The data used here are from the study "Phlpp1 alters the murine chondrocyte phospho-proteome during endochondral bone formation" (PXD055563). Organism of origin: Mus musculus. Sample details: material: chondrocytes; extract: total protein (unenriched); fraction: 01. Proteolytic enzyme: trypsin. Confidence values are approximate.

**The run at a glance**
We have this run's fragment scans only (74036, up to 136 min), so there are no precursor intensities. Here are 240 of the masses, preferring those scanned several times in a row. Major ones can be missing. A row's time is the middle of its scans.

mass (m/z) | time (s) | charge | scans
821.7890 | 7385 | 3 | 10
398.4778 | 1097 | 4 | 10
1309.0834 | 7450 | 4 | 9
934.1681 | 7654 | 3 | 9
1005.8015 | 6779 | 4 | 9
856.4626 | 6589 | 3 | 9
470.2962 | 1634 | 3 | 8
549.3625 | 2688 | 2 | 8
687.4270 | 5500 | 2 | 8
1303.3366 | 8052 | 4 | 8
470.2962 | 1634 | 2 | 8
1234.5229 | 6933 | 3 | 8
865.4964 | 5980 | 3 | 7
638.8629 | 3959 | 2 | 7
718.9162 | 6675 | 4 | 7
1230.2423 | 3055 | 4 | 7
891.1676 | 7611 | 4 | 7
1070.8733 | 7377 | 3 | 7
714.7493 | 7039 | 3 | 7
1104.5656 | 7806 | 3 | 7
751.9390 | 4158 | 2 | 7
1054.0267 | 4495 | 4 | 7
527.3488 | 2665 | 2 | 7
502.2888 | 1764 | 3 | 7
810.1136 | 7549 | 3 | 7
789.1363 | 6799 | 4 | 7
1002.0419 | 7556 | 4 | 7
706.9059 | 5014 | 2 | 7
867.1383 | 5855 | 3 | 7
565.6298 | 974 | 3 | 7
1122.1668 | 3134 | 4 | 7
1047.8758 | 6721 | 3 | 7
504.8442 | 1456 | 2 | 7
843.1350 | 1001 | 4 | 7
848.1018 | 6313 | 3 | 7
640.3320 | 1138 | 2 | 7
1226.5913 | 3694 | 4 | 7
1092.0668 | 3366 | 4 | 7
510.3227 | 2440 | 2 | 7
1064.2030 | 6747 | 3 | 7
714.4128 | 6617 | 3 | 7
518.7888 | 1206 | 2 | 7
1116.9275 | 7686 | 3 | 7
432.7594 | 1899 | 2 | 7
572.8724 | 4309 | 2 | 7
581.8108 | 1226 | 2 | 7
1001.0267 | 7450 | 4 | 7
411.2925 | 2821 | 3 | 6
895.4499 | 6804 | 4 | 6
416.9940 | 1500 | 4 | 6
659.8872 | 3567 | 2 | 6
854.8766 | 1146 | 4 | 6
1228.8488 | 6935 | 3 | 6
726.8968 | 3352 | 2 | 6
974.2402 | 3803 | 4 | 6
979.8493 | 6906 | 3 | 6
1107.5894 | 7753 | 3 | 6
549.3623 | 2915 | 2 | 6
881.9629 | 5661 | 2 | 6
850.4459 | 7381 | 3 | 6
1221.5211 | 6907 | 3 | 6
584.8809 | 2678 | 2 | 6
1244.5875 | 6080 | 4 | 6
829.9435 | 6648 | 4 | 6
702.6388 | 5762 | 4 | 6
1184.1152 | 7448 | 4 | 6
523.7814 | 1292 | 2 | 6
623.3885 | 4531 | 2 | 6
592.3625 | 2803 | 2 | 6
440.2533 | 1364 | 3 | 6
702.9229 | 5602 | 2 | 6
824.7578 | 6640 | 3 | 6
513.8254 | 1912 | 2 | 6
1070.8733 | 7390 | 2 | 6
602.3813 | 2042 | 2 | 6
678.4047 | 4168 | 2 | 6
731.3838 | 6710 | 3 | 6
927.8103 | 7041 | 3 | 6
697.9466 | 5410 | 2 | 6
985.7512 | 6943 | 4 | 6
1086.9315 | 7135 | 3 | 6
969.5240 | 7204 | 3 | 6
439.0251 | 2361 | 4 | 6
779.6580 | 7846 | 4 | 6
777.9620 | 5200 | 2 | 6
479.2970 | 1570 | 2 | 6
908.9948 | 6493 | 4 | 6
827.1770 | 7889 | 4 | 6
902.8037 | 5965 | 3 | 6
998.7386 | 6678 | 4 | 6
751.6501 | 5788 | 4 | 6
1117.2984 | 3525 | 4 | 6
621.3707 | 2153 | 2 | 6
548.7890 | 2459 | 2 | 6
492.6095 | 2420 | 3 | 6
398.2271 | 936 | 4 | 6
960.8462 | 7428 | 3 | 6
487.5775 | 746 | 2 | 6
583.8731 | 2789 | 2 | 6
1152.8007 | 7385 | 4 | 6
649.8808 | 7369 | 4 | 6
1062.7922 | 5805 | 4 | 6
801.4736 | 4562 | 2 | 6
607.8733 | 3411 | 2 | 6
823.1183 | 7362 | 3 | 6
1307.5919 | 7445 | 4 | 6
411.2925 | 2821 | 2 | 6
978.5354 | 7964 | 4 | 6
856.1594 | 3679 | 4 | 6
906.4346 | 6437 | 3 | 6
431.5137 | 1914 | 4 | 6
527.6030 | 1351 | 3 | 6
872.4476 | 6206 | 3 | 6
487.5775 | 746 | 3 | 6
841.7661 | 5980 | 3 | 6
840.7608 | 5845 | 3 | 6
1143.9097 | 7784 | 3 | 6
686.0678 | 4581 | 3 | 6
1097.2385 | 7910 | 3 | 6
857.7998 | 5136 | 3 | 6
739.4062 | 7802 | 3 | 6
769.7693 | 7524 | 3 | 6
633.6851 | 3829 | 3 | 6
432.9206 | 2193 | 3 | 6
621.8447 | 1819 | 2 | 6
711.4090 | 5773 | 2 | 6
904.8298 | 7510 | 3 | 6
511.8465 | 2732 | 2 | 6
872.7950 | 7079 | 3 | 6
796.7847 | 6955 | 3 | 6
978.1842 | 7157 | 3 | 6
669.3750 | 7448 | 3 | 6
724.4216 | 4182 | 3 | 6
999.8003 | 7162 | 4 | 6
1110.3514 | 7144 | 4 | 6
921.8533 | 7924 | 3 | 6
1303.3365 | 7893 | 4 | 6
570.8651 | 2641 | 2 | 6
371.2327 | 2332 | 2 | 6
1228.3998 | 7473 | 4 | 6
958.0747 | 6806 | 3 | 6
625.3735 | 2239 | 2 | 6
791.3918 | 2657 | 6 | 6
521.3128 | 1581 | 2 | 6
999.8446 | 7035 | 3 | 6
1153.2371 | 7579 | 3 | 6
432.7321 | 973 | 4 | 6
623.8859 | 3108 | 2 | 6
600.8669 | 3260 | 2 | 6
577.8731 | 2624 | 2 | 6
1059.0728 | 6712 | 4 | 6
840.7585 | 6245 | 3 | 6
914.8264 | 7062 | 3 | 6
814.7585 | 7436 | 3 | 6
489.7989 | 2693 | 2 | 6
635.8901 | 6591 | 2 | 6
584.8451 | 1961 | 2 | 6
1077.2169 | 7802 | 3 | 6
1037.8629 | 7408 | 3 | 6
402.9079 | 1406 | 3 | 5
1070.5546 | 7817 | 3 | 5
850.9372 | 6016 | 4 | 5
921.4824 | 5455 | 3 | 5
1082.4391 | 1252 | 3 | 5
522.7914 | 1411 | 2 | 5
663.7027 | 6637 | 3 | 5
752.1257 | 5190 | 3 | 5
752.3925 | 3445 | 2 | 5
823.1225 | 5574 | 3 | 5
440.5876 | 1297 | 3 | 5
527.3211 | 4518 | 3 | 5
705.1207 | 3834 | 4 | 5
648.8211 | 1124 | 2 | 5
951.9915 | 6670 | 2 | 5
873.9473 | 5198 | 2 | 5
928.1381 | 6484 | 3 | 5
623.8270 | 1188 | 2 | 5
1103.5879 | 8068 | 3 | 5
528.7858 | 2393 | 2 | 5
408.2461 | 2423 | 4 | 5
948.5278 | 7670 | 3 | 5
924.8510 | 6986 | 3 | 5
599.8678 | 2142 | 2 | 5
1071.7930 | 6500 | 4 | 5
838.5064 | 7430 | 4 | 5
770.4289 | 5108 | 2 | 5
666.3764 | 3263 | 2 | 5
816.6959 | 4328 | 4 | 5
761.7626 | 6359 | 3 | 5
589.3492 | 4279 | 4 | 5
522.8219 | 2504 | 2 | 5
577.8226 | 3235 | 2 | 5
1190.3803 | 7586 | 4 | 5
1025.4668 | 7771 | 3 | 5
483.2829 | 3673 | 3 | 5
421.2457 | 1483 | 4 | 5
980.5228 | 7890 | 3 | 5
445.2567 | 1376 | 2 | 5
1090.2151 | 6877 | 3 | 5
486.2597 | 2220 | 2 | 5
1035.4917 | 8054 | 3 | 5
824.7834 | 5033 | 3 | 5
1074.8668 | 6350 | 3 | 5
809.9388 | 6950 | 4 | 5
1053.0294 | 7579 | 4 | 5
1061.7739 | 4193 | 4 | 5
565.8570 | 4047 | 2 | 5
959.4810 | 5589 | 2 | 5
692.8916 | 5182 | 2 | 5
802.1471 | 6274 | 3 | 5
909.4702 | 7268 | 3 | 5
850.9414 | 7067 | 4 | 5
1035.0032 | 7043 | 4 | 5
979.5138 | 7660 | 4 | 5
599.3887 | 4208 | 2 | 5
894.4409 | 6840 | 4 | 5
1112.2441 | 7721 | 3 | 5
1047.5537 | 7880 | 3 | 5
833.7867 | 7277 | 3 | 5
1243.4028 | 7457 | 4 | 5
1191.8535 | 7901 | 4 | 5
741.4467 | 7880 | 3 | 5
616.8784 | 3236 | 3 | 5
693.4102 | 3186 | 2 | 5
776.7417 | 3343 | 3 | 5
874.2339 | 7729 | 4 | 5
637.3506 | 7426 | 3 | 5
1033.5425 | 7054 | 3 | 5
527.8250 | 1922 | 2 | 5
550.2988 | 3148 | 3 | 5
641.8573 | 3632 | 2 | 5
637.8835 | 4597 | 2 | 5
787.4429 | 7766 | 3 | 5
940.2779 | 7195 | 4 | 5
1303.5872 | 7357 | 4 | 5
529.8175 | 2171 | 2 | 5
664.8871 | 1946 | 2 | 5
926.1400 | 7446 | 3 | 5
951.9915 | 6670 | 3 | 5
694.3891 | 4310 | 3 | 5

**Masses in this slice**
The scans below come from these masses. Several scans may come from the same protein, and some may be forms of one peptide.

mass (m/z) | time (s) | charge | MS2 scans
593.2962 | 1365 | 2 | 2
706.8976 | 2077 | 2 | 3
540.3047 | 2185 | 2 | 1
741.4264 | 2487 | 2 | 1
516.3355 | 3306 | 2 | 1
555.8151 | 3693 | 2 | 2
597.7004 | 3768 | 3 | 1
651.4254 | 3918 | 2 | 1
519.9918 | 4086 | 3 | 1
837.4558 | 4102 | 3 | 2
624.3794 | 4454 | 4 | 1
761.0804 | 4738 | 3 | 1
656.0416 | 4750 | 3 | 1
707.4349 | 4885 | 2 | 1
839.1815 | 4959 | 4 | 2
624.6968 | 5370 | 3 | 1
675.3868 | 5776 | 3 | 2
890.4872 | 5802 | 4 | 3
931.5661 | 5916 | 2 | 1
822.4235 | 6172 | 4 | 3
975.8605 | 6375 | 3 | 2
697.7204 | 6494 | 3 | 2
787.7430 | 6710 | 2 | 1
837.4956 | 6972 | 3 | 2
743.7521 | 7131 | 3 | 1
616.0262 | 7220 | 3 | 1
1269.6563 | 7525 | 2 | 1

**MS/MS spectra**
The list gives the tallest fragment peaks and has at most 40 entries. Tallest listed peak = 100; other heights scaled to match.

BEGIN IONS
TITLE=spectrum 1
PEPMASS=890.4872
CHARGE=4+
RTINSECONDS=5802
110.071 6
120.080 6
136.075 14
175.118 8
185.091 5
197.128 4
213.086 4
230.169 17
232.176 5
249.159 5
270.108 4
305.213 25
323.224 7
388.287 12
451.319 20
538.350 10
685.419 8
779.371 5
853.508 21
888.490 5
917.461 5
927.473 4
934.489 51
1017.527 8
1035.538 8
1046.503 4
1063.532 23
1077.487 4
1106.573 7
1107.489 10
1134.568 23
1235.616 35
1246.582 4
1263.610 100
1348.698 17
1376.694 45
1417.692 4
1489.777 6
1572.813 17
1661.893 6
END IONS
Suggested sequence: [+304.2071]-RETQDEAELLTVPDGWK[+304.2071]EPAFSK[+304.2071], probability 90%
Labelled peaks: 1263.61 b8 | 934.49 b5 | 1376.69 b9 | 1235.62 a8 | 305.21 cleaved tag | 1063.53 b6 | 1134.57 b7 | 853.51 y5 | 451.32 y1 | 1348.70 a9 | 1572.81 b11-18 | 538.35 y2 | 685.42 y3 | 1035.54 a6 | 1017.53 PDGWK[+304.2071]E internal | 1106.57 a7 | 1489.78 b10 | 120.08 immonium F | 888.49 PDGWK[+304.2071] internal | 185.09 PD-28 internal | 917.46 b5-17 | 1046.50 b6-17 | 197.13 VP internal | 1246.58 b8-17 | 270.11 PDG internal | 213.09 PD internal

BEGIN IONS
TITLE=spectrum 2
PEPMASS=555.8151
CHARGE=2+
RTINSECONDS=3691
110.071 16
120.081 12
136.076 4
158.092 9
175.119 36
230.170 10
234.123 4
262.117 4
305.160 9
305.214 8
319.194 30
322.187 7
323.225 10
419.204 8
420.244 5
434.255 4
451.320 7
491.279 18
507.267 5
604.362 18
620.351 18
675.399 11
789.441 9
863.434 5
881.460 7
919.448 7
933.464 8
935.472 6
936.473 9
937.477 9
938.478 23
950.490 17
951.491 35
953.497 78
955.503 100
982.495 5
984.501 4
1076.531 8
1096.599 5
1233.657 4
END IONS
Suggested sequence: [+304.2071]-GELANFR, probability 95%
Labelled peaks: 175.12 y1 | 620.35 y5 | 491.28 b2 | 604.36 b3 | 120.08 immonium F | 675.40 b4 | 158.09 y1-17 | 789.44 b5 | 305.16 y2-17 | 305.21 cleaved tag | 419.20 y3-17 | 322.19 y2 | 507.27 y4

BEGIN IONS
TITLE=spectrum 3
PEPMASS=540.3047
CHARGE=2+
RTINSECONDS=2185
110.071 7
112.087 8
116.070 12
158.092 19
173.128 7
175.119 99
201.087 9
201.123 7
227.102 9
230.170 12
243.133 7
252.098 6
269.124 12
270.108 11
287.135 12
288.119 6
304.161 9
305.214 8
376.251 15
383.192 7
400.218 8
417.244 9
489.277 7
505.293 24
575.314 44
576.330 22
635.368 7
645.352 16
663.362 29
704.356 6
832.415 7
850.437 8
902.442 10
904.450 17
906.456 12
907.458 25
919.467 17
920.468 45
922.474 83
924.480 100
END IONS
Suggested sequence: [+304.2071]-AEASLER, probability 99%
Labelled peaks: 175.12 y1 | 575.31 y5 | 663.36 b4 | 505.29 b2 | 576.33 b3 | 158.09 y1-17 | 645.35 b4-18 | 376.25 b1 | 287.14 y2-17 | 270.11 EAS-18 internal | 304.16 y2 | 417.24 y3 | 305.21 cleaved tag | 112.09 immonium R-17 | 400.22 y3-17 | 635.37 a4 | 288.12 EAS internal | 704.36 y6

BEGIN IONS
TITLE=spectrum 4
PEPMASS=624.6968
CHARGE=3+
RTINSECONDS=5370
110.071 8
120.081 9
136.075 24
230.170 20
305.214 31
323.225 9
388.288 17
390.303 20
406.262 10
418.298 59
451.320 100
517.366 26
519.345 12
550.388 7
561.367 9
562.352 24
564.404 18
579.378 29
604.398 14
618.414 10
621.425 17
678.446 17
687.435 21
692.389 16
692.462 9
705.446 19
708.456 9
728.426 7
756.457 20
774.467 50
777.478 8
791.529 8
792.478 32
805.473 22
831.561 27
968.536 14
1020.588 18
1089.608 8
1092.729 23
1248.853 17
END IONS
Suggested sequence: [+304.2071]-IVSTSLDC[+57.0215]LQK[+304.2071], probability 99%
Labelled peaks: 451.32 y1 | 418.30 b1 | 774.47 b5-18 | 792.48 b5 | 305.21 cleaved tag | 579.38 y2 | 517.37 b2 | 562.35 y2-17 | 687.44 b4-18 | 390.30 a1 | 705.45 b4 | 1020.59 b7 | 604.40 b3 | 561.37 y2-18 | 692.46 y3

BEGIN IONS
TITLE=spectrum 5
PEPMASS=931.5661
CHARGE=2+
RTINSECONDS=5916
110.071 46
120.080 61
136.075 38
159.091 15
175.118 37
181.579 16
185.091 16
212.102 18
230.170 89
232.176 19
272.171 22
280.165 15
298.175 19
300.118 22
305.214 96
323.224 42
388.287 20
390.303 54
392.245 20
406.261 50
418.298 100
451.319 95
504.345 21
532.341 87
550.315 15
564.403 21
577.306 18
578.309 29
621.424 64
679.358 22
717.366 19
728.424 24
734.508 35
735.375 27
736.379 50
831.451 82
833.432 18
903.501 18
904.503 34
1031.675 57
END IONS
Suggested sequence: [+304.2071]-LNPSDPSLIGLK[+304.2071], probability 99%
Labelled peaks: 418.30 b1 | 305.21 cleaved tag | 451.32 y1 | 532.34 b2 | 831.45 b5 | 621.42 y3 | 1031.68 y7 | 390.30 a1 | 734.51 y4 | 300.12 PSD internal | 504.35 a2 | 564.40 y2 | 298.18 PSL internal | 280.17 PSL-18 internal

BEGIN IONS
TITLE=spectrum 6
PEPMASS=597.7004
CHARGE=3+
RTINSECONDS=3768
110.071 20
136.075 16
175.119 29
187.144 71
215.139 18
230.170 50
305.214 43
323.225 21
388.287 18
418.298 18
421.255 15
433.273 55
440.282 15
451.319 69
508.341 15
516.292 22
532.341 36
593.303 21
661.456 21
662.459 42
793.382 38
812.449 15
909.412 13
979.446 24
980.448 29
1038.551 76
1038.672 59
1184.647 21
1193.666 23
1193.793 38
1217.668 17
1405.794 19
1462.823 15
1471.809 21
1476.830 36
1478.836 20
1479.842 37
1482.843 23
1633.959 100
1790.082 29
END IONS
Suggested sequence: [+304.2071]-LK[+304.2071]ETMEK[+304.2071], probability 90%
Labelled peaks: 451.32 y1 | 305.21 cleaved tag | 532.34 b4-17(2+) | 418.30 b1 | 812.45 y4

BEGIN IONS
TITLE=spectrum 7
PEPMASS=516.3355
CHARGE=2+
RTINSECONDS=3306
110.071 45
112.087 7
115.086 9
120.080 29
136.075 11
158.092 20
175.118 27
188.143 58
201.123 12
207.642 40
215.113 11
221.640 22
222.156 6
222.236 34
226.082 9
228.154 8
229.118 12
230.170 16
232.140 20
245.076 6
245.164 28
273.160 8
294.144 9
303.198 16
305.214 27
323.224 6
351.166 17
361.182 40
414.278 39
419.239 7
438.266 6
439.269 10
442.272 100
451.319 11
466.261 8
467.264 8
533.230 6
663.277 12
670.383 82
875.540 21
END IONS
Suggested sequence: no reliable match

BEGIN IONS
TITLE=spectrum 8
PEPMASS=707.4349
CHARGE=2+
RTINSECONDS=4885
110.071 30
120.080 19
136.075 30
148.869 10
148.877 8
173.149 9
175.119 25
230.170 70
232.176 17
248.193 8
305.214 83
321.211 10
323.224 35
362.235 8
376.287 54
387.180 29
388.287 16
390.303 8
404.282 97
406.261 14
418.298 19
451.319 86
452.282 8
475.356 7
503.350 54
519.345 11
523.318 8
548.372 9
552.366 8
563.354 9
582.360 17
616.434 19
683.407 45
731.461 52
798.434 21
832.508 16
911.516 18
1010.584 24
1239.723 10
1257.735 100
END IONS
Suggested sequence: [+304.2071]-VVLDTMK[+304.2071], probability 99%
Labelled peaks: 404.28 b1 | 451.32 y1 | 305.21 cleaved tag | 376.29 a1 | 503.35 b2 | 731.46 b4 | 683.41 y3 | 1010.58 y6 | 798.43 y4 | 616.43 b3 | 911.52 y5 | 582.36 y2 | 832.51 b5 | 475.36 a2

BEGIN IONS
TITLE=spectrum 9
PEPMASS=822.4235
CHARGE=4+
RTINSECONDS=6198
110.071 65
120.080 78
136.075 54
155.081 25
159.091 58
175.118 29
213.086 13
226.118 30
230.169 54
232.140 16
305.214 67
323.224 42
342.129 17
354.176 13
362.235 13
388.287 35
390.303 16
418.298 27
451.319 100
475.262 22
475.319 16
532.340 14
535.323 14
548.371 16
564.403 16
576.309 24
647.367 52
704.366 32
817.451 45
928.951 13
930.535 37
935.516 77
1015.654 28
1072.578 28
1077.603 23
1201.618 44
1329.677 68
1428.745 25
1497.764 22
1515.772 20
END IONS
Suggested sequence: [+304.2071]-GLTMLDHEQVSPEDPGAQFLIQTGSVGR, probability 99%
Labelled peaks: 120.08 immonium F | 935.52 b6 | 1329.68 b9 | 305.21 cleaved tag | 110.07 immonium H | 817.45 y8 | 1201.62 b8 | 930.54 y9 | 704.37 y7 | 226.12 PGA internal | 175.12 y1 | 1072.58 b7 | 155.08 PG internal | 1428.75 b10 | 576.31 y6 | 1077.60 y10 | 1497.76 b11-18 | 475.26 y5 | 1515.77 b11 | 342.13 PED internal | 548.37 a3 | 232.14 y2 | 475.32 b2 | 928.95 b14(2+) | 213.09 DP internal | 362.24 b1 | 354.18 PGAQ internal

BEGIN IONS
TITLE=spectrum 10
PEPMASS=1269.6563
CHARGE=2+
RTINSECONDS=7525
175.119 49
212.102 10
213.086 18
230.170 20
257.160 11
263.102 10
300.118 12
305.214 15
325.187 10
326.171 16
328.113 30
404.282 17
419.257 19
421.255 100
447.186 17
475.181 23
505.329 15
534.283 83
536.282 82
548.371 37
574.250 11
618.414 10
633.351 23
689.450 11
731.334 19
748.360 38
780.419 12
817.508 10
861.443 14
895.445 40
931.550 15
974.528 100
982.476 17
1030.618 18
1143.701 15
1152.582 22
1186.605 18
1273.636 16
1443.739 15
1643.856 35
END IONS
Suggested sequence: [+304.2071]-NDVFDSLGISPDLLPDDFVR, probability 99%
Labelled peaks: 974.53 y8 | 421.26 y3 | 534.28 b2 | 536.28 y4 | 175.12 y1 | 895.45 b5 | 748.36 y6 | 1643.86 y15 | 328.11 PDD internal | 475.18 PDDF internal | 633.35 b3 | 1152.58 b8 | 419.26 b1 | 731.33 y6-17 | 213.09 PD internal | 1186.61 y10 | 982.48 b6 | 326.17 PDL internal | 1273.64 y11 | 305.21 cleaved tag | 1443.74 y13 | 861.44 y7 | 300.12 SPD internal | 780.42 b4 | 574.25 PDDFV internal | 257.16 y2-17 | 263.10 FD internal

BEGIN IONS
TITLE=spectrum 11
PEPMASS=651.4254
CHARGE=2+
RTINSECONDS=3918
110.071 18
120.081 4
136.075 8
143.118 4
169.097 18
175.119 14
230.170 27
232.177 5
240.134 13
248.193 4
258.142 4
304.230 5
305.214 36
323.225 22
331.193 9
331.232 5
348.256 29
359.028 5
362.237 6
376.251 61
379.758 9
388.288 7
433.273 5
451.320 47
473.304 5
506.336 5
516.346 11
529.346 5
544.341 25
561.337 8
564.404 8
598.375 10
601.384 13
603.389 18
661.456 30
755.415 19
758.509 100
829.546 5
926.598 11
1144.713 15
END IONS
Suggested sequence: [+304.2071]-APAPPLK[+304.2071], probability 99%
Labelled peaks: 758.51 y4 | 376.25 b1 | 451.32 y1 | 305.21 cleaved tag | 661.46 y3 | 348.26 a1 | 544.34 b3 | 169.10 PA internal | 516.35 a3 | 926.60 y6 | 379.76 y4(2+) | 564.40 y2 | 829.55 y5 | 473.30 b2

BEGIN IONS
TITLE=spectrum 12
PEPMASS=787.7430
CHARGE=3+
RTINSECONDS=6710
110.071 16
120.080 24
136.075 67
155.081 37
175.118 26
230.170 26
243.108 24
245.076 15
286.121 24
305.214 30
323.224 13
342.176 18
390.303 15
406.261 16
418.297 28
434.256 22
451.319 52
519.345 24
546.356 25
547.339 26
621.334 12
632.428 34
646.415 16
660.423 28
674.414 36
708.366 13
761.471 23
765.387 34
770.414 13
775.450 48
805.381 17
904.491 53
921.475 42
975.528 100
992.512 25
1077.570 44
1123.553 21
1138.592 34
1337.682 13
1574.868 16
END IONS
Suggested sequence: [+304.2071]-EILDEAYVMAGVGSPYVSR with an M+1 precursor, probability 99%
Labelled peaks: 975.53 b6 | 136.08 immonium Y | 904.49 b5 | 775.45 b4 | 921.48 y9 | 1138.59 b7 | 632.43 a3 | 765.39 y7 | 305.21 cleaved tag | 660.42 b3 | 547.34 b2 | 175.12 y1 | 992.51 y10 | 519.35 a2 | 434.26 b1 | 1123.55 y11 | 406.26 a1 | 245.08 DE internal | 708.37 y6 | 621.33 y5

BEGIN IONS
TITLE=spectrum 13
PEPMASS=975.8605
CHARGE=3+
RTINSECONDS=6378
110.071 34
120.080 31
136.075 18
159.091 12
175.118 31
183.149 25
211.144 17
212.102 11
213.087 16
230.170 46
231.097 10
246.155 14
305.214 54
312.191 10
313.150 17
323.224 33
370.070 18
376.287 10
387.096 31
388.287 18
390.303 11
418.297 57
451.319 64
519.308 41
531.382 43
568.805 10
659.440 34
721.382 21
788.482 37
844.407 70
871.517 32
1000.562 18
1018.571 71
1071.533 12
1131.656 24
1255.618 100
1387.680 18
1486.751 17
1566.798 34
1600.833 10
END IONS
Suggested sequence: [+304.2071]-LLQETELVEPLTPSGAVPNQAQMR, probability 90%
Labelled peaks: 1255.62 y12 | 1018.57 b6 | 844.41 y7 | 418.30 b1 | 305.21 cleaved tag | 531.38 b2 | 788.48 b4 | 659.44 b3 | 1566.80 y15 | 871.52 b5-18 | 175.12 y1 | 183.15 PL-28 internal | 1131.66 b7 | 1000.56 b6-18 | 313.15 PSGA internal | 211.14 PL internal | 213.09 ET-18 internal | 1071.53 y10 | 212.10 PN internal | 390.30 a1 | 231.10 ET internal | 312.19 PLT internal

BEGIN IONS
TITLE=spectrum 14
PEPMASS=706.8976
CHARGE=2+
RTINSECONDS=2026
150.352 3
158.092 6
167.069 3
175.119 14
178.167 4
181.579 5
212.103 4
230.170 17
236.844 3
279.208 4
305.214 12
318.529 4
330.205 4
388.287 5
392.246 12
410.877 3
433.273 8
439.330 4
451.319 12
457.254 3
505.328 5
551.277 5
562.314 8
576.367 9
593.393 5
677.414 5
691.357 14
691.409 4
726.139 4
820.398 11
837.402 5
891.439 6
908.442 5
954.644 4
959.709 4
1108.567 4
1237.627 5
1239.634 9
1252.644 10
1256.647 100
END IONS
Suggested sequence: [+304.2071]-QEEEAAK[+304.2071], probability 98%
Labelled peaks: 691.36 b3 | 305.21 cleaved tag | 451.32 y1 | 820.40 b4 | 576.37 y3-17 | 433.27 b1 | 562.31 b2 | 891.44 b5 | 593.39 y3 | 505.33 y2-17

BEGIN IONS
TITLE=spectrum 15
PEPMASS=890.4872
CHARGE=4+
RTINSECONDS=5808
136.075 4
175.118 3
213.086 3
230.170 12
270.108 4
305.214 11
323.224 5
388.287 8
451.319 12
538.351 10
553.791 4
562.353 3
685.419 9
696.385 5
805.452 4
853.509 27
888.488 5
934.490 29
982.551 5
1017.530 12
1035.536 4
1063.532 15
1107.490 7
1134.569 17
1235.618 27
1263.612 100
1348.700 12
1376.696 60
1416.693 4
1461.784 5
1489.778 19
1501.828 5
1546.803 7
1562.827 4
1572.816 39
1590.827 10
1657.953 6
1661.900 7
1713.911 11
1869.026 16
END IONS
Same precursor as scan 1 and at about the same time. Recurring here: scan 1's b7, b8, b9, b10, y1, y2, y3 and y5.
Suggested sequence: [+304.2071]-RETQDEAELLTVPDGWK[+304.2071]EPAFSK[+304.2071], probability 99%
Labelled peaks: 1263.61 b8 | 1376.70 b9 | 1572.82 b11-18 | 934.49 b5 | 1235.62 a8 | 853.51 y5 | 1489.78 b10 | 1134.57 b7 | 1063.53 b6 | 1348.70 a9 | 1017.53 PDGWK[+304.2071]E internal | 451.32 y1 | 305.21 cleaved tag | 538.35 y2 | 1590.83 b11 | 685.42 y3 | 1657.95 y9 | 888.49 PDGWK[+304.2071] internal | 1461.78 a10 | 982.55 y6 | 805.45 GWK[+304.2071]E internal | 1035.54 a6 | 270.11 PDG internal | 1562.83 a11 | 213.09 PD internal | 562.35 K[+304.2071]E internal

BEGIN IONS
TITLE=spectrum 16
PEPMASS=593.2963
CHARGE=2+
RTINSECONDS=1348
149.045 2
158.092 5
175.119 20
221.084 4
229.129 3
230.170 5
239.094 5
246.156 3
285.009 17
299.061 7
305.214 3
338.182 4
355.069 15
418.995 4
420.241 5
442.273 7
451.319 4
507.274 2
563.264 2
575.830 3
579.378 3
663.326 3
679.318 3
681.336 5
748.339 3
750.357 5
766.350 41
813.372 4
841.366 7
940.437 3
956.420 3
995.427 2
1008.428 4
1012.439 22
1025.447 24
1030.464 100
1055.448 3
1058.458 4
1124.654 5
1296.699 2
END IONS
Suggested sequence: [+304.2071]-DSSSC[+57.0215]VAR, probability 99%
Labelled peaks: 766.35 y7 | 175.12 y1 | 841.37 b5 | 681.34 b4 | 158.09 y1-17 | 420.24 b1 | 813.37 a5 | 663.33 b4-18 | 246.16 y2 | 748.34 y7-18 | 940.44 b6 | 679.32 y6 | 305.21 cleaved tag | 229.13 y2-17 | 507.27 b2

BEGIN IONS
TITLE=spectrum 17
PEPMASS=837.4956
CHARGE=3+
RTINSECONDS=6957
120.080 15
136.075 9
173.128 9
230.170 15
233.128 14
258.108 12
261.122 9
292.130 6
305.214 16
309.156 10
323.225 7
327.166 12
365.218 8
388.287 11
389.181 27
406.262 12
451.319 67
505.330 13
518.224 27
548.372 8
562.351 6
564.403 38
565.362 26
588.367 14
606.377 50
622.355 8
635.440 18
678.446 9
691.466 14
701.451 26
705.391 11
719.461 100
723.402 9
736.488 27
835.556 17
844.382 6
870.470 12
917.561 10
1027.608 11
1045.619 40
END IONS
Suggested sequence: [+304.2071]-TVTIPTQPYQEIVTALK[+304.2071], probability 99%
Labelled peaks: 719.46 b4 | 451.32 y1 | 606.38 b3 | 1045.62 b7 | 564.40 y2 | 389.18 QPY internal | 518.22 PYQE internal | 736.49 y4 | 701.45 b4-18 | 635.44 y3 | 835.56 y5 | 305.21 cleaved tag | 588.37 b3-18 | 691.47 a4 | 233.13 PY-28 internal | 505.33 b2 | 327.17 PTQ internal | 258.11 QE internal | 406.26 b1 | 1027.61 b7-18 | 309.16 PTQ-18 internal | 917.56 b6 | 136.08 immonium Y | 261.12 PY internal | 292.13 YQ internal

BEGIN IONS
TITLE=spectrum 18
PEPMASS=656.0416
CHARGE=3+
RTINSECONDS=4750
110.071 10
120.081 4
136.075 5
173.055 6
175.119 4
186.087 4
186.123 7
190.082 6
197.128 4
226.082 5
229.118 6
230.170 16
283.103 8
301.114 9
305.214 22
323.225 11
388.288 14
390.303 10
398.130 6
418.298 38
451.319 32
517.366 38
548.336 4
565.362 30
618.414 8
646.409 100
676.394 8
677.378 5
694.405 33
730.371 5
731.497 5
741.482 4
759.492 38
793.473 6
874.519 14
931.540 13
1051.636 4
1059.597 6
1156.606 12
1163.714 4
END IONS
Suggested sequence: [+304.2071]-LVEIN[+0.9840]GQNVENK[+304.2071], probability 99%
Labelled peaks: 646.41 b3 | 418.30 b1 | 517.37 b2 | 759.49 b4 | 694.41 y3 | 451.32 y1 | 565.36 y2 | 305.21 cleaved tag | 874.52 b5 | 931.54 b6 | 1156.61 b8-17 | 390.30 a1 | 301.11 N[+0.9840]GQ internal | 676.39 y3-18 | 618.41 a3 | 229.12 VE internal | 793.47 y4 | 1059.60 b7 | 173.06 N[+0.9840]G internal | 731.50 a4 | 677.38 y3-17 | 548.34 y2-17 | 741.48 b4-18 | 186.09 GQ internal

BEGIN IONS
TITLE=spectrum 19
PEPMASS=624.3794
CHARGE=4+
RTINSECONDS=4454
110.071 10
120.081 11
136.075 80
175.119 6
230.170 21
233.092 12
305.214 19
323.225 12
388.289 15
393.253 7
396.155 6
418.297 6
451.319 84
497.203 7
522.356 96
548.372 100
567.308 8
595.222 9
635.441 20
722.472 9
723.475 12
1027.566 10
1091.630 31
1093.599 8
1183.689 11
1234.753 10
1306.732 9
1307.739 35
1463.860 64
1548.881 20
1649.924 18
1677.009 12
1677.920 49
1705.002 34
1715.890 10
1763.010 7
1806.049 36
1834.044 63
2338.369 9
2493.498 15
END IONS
Suggested sequence: [+304.2071]-RPNFK[+304.2071]PDIQEIPK[+304.2071], probability 90%
Labelled peaks: 548.37 y2 | 451.32 y1 | 1463.86 b7 | 1834.04 b10 | 1806.05 y10-17 | 1705.00 b9 | 305.21 cleaved tag | 1677.01 a9 | 120.08 immonium F | 1234.75 b5-17

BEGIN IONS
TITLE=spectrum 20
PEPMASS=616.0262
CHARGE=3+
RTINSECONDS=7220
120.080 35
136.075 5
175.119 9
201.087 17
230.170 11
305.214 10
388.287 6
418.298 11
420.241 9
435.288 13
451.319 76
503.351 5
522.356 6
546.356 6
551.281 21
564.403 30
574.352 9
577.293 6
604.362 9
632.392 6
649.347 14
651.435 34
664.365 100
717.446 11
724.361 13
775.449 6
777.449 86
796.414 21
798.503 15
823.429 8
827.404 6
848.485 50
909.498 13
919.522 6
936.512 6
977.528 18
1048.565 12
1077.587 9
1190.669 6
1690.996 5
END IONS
Suggested sequence: [+304.2071]-DMLLAEAFSLK[+304.2071], probability 99%
Labelled peaks: 664.37 b3 | 777.45 b4 | 451.32 y1 | 848.49 b5 | 120.08 immonium F | 651.44 y3 | 564.40 y2 | 551.28 b2 | 977.53 b6 | 201.09 AE internal | 798.50 y4 | 1048.57 b7 | 305.21 cleaved tag | 420.24 b1

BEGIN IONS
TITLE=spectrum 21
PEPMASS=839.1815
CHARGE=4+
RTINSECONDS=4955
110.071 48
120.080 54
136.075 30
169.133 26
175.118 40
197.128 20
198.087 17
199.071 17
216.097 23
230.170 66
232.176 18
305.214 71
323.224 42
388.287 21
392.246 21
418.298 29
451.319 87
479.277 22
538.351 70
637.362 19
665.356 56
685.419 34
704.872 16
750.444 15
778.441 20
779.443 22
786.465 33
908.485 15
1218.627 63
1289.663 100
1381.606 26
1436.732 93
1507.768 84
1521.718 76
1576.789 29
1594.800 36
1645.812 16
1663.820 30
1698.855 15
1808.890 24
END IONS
Suggested sequence: [+304.2071]-LQREEEEAFASSQSSQGAQSLTFSK[+304.2071], probability 90%
Labelled peaks: 1289.66 b8 | 1436.73 b9 | 451.32 y1 | 1507.77 b10 | 305.21 cleaved tag | 538.35 y2 | 1218.63 b7 | 120.08 immonium F | 1594.80 b11 | 685.42 y3 | 786.47 y4 | 1663.82 b12-18 | 1576.79 b11-18 | 418.30 b1 | 216.10 SQ internal | 198.09 SQ-18 internal

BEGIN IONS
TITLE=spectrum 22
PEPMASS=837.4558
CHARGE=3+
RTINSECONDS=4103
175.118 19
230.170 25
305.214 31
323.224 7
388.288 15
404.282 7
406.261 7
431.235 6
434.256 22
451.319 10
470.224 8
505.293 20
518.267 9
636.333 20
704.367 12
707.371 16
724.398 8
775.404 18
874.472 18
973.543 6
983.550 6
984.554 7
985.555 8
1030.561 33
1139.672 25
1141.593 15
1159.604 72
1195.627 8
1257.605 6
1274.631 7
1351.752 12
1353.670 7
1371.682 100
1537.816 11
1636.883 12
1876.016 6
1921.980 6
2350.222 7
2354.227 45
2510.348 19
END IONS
Suggested sequence: [+304.2071]-EAMAK[+304.2071]PDEGVVASVSGGAAR, probability 99%
Labelled peaks: 1371.68 y15 | 1159.60 y13 | 1030.56 y12 | 305.21 cleaved tag | 1139.67 b5 | 434.26 b1 | 505.29 b2 | 636.33 b3 | 175.12 y1 | 2510.35 prec | 874.47 y10 | 775.40 y9 | 707.37 b4 | 1141.59 y13-18 | 1636.88 b10 | 704.37 y8 | 1351.75 b7 | 1537.82 b9 | 518.27 y6 | 1274.63 y14 | 1353.67 y15-18 | 406.26 a1 | 1876.02 b13-18 | 431.24 y5 | 1257.61 y14-17 | 973.54 y11

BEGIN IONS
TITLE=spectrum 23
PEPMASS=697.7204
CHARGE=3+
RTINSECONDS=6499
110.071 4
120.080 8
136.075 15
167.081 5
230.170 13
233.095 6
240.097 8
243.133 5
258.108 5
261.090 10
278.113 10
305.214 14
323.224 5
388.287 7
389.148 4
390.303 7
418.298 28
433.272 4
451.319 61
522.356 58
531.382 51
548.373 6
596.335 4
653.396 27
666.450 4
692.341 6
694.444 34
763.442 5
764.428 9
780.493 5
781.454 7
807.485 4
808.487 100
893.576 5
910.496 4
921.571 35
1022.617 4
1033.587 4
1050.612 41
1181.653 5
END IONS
Suggested sequence: [+304.2071]-LLYNLEMEQMAK[+304.2071], probability 99%
Labelled peaks: 808.49 b4 | 451.32 y1 | 522.36 y2 | 531.38 b2 | 1050.61 b6 | 921.57 b5 | 694.44 b3 | 418.30 b1 | 653.40 y3 | 136.08 immonium Y | 305.21 cleaved tag | 261.09 EM internal | 278.11 YN internal | 764.43 y4-17 | 240.10 EQ-18 internal | 781.45 y4 | 390.30 a1 | 233.10 EM-28 internal | 258.11 EQ internal | 893.58 a5 | 1181.65 b7 | 243.13 LE internal | 780.49 a4 | 763.44 y4-18 | 910.50 y5 | 1033.59 b6-17 | 666.45 a3 | 1022.62 a6 | 389.15 MEQ internal

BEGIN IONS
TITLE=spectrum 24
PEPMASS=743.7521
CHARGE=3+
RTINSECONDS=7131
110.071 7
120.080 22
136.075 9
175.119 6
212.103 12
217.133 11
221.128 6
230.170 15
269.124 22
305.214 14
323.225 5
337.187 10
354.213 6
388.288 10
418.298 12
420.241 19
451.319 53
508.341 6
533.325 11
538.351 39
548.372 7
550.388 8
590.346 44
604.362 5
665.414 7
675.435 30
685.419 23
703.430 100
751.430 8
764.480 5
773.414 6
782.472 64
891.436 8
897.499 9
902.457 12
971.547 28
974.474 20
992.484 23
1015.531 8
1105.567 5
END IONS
Suggested sequence: [+304.2071]-DIGLPNGLTFDPFSK[+304.2071], probability 99%
Labelled peaks: 703.43 b4 | 782.47 y4 | 451.32 y1 | 590.35 b3 | 538.35 y2 | 675.44 a4 | 971.55 b7 | 685.42 y3 | 120.08 immonium F | 269.12 PNG internal | 420.24 b1 | 305.21 cleaved tag | 212.10 PN internal | 533.33 b2 | 897.50 y5

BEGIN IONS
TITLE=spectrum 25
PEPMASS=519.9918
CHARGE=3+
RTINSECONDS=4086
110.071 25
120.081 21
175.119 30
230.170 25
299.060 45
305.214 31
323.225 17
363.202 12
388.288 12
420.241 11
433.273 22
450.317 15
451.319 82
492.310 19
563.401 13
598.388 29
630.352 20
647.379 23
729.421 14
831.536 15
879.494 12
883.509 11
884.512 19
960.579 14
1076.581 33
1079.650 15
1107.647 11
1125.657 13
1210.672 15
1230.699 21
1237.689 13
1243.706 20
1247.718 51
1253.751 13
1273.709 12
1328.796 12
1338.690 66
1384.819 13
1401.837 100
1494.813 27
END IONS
Suggested sequence: [+304.2071]-RGEVLTFK[+304.2071], probability 90%
Labelled peaks: 451.32 y1 | 305.21 cleaved tag | 598.39 y2 | 647.38 b3 | 120.08 immonium F | 630.35 b3-17 | 1079.65 y7-18 | 729.42 b4-17 | 960.58 b6 | 1107.65 b7

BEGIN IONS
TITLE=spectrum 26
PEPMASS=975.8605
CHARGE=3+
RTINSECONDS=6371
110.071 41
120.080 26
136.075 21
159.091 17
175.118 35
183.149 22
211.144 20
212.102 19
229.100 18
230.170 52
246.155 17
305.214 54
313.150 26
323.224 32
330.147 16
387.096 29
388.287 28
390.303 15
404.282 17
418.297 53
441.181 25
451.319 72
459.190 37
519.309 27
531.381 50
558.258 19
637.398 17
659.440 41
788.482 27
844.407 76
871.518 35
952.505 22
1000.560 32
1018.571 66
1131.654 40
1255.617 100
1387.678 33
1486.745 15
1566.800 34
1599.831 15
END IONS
The same precursor as scan 13 and at about the same time. Recurring here: scan 13's b3, b4, b6, b7, y1, y7, y12 and y15.
Suggested sequence: [+304.2071]-LLQETELVEPLTPSGAVPNQAQMR, probability 90%
Labelled peaks: 1255.62 y12 | 844.41 y7 | 1018.57 b6 | 305.21 cleaved tag | 418.30 b1 | 531.38 b2 | 659.44 b3 | 1131.65 b7 | 871.52 b5-18 | 175.12 y1 | 1566.80 y15 | 1000.56 b6-18 | 788.48 b4 | 313.15 PSGA internal | 183.15 PL-28 internal | 211.14 PL internal | 212.10 PN internal | 390.30 a1

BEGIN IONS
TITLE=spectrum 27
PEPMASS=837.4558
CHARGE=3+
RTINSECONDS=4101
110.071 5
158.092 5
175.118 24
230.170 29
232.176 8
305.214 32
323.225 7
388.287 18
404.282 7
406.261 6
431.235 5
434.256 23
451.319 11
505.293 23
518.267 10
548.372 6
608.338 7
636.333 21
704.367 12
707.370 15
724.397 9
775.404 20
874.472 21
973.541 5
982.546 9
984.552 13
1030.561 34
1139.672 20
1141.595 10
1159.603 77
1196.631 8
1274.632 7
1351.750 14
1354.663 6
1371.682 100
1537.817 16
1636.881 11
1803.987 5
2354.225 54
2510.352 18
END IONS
The same precursor as scan 22 and at about the same time. The peaks in common include scan 22's y8, y9, y10, y11, y12, y13, y14 and y15.
Suggested sequence: [+304.2071]-EAMAK[+304.2071]PDEGVVASVSGGAAR, probability 99%
Labelled peaks: 1371.68 y15 | 1159.60 y13 | 1030.56 y12 | 305.21 cleaved tag | 175.12 y1 | 505.29 b2 | 434.26 b1 | 874.47 y10 | 636.33 b3 | 775.40 y9 | 1139.67 b5 | 2510.35 prec | 1537.82 b9 | 707.37 b4 | 1351.75 b7 | 704.37 y8 | 1636.88 b10 | 1141.60 y13-18 | 518.27 y6 | 1274.63 y14 | 608.34 a3 | 406.26 a1 | 1354.66 y15-17 | 1803.99 y16 | 431.24 y5 | 158.09 y1-17 | 973.54 y11

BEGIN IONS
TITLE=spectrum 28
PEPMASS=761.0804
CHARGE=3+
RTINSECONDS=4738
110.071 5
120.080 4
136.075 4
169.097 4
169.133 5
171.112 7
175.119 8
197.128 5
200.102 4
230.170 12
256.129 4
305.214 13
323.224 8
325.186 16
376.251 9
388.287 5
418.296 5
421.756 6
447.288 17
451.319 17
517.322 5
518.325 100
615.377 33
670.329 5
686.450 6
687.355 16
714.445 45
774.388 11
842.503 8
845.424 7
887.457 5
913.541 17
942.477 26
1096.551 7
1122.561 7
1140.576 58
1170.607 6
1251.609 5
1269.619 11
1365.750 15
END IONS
Suggested sequence: [+304.2071]-AAAPVQAVEPTPASPWTQR, probability 99%
Labelled peaks: 518.33 b3 | 1140.58 y10 | 714.45 b5 | 615.38 b4 | 942.48 y8 | 447.29 b2 | 913.54 b7 | 687.36 y5 | 325.19 PVQ internal | 305.21 cleaved tag | 1269.62 y11 | 774.39 y6 | 376.25 b1 | 175.12 y1 | 842.50 b6 | 171.11 AV internal | 1122.56 y10-18 | 845.42 y7 | 686.45 a5 | 1251.61 y11-18 | 169.13 PV-28 internal | 670.33 y5-17 | 197.13 PV internal | 256.13 PAS internal | 169.10 AP internal | 200.10 QA internal

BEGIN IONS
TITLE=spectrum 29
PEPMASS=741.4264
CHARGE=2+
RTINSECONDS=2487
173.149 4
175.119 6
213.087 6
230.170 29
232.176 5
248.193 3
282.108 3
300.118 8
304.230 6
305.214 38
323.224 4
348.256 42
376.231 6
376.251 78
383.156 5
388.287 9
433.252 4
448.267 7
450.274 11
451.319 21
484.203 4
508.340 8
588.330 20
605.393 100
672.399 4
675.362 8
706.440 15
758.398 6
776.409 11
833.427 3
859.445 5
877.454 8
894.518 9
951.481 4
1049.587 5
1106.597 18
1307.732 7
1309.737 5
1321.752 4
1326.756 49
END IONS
Suggested sequence: [+304.2071]-APDSTTPGK[+304.2071], probability 99%
Labelled peaks: 605.39 y3 | 376.25 b1 | 348.26 a1 | 305.21 cleaved tag | 451.32 y1 | 588.33 b3 | 1106.60 y8 | 706.44 y4 | 776.41 b5 | 894.52 y6 | 877.45 b6 | 508.34 y2 | 300.12 PDS internal | 675.36 b4 | 213.09 PD internal | 758.40 b5-18 | 859.45 b6-18 | 282.11 PDS-18 internal

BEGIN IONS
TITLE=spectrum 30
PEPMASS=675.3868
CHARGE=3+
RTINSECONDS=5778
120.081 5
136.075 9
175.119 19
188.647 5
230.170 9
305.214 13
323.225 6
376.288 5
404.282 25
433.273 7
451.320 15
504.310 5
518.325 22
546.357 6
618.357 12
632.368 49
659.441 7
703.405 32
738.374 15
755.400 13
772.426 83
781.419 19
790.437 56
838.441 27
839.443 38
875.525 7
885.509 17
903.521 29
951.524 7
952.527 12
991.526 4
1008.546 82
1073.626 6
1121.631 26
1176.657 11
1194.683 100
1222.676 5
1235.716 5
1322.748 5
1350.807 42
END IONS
Suggested sequence: [+304.2071]-VNNASLIGLGYTQTLR, probability 99%
Labelled peaks: 772.43 b5-18 | 1008.55 y9 | 790.44 b5 | 632.37 b3 | 703.41 b4 | 903.52 b6 | 838.44 y7 | 1121.63 y10 | 404.28 b1 | 518.33 b2 | 781.42 y6 | 175.12 y1 | 885.51 b6-18 | 305.21 cleaved tag | 618.36 y5 | 136.08 immonium Y | 951.52 y8 | 875.53 a6 | 1073.63 b8 | 376.29 a1 | 991.53 y9-17

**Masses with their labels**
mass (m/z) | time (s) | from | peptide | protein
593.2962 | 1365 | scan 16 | [+304.2071]-DSSSC[+57.0215]VAR | Erbb2
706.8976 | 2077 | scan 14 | [+304.2071]-QEEEAAK[+304.2071] | Gigyf2
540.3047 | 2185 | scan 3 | [+304.2071]-AEASLER | Sae1
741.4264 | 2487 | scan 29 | [+304.2071]-APDSTTPGK[+304.2071] | Arfgef1
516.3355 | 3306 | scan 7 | unassigned | -
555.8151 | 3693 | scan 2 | [+304.2071]-GELANFR | Arfgef1 (or a close relative)
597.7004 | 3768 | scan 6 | [+304.2071]-LK[+304.2071]ETMEK[+304.2071] | Myo18a
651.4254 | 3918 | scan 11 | [+304.2071]-APAPPLK[+304.2071] | Wapl
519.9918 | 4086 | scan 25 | [+304.2071]-RGEVLTFK[+304.2071] | Bltp3a
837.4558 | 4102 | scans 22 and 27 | [+304.2071]-EAMAK[+304.2071]PDEGVVASVSGGAAR | Bltp3a
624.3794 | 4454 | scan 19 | [+304.2071]-RPNFK[+304.2071]PDIQEIPK[+304.2071] | Wapl
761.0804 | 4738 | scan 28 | [+304.2071]-AAAPVQAVEPTPASPWTQR | Ddx20
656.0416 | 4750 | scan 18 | [+304.2071]-LVEIN[+0.9840]GQNVENK[+304.2071] | Myo18a
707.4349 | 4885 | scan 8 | [+304.2071]-VVLDTMK[+304.2071] | Krr1
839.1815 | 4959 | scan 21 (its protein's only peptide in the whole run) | [+304.2071]-LQREEEEAFASSQSSQGAQSLTFSK[+304.2071] | Rabgef1 (rests on one peptide)
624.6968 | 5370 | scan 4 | [+304.2071]-IVSTSLDC[+57.0215]LQK[+304.2071] | Arfgef1
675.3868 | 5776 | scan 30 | [+304.2071]-VNNASLIGLGYTQTLR | Vdac3
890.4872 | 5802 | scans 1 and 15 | [+304.2071]-RETQDEAELLTVPDGWK[+304.2071]EPAFSK[+304.2071] | Krr1
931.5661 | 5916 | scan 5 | [+304.2071]-LNPSDPSLIGLK[+304.2071] | Ddx20
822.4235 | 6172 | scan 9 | [+304.2071]-GLTMLDHEQVSPEDPGAQFLIQTGSVGR | Sae1
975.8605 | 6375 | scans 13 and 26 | [+304.2071]-LLQETELVEPLTPSGAVPNQAQMR | Erbb2
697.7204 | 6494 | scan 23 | [+304.2071]-LLYNLEMEQMAK[+304.2071] | Arfgef1
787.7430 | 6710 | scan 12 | [+304.2071]-EILDEAYVMAGVGSPYVSR with an M+1 precursor | Erbb2
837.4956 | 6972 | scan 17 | [+304.2071]-TVTIPTQPYQEIVTALK[+304.2071] | Wapl
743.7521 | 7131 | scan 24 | [+304.2071]-DIGLPNGLTFDPFSK[+304.2071] | Nid2
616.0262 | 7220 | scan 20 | [+304.2071]-DMLLAEAFSLK[+304.2071] | Myo18a
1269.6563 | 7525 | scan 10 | [+304.2071]-NDVFDSLGISPDLLPDDFVR | Sae1

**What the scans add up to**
- Scans 1, 8 and 15: 2 peptides of KRR1 small subunit processome component homolog (Krr1, Q8BGA5). These scans cover residues 24-46 and 204-210 of its 380 residues.
- Scans 2, 4, 23 and 29: 4 peptides of Brefeldin A-inhibited guanine nucleotide-exchange protein 1 (Arfgef1, G3X9K3). These scans cover residues 95-105, 116-124, 906-917 and 1222-1228 of its 1846 residues. 1 of the peptides could also come from a close relative.
- Scans 3, 9 and 10: 3 peptides of SUMO-activating enzyme subunit 1 (Sae1, Q9R1T2). These scans cover residues 66-93, 96-102 and 278-297 of its 350 residues.
- Scans 5 and 28: 2 peptides of Probable ATP-dependent RNA helicase DDX20 (Ddx20, Q9JJY4). These scans cover residues 24-42 and 267-278 of its 825 residues.
- Scans 6, 18 and 20: 3 peptides of Unconventional myosin-XVIIIa (Myo18a, Q9JMH9). These scans cover residues 276-287, 1485-1495 and 1844-1850 of its 2050 residues.
- Scans 11, 17 and 19: 3 peptides of Wings apart-like protein homolog (Wapl, Q65Z40). These scans cover residues 48-60, 607-613 and 617-633 of its 1200 residues.
- Scans 12, 13, 16 and 26: 3 peptides of Receptor tyrosine-protein kinase erbB-2 (Erbb2, P70424). These scans cover residues 593-600, 691-714 and 767-785 of its 1256 residues.
- Scans 22, 25 and 27: 2 peptides of MKIAA4127 protein (Bltp3a, Q570Z6). These scans cover residues 255-262 and 1146-1165 of its 1510 residues.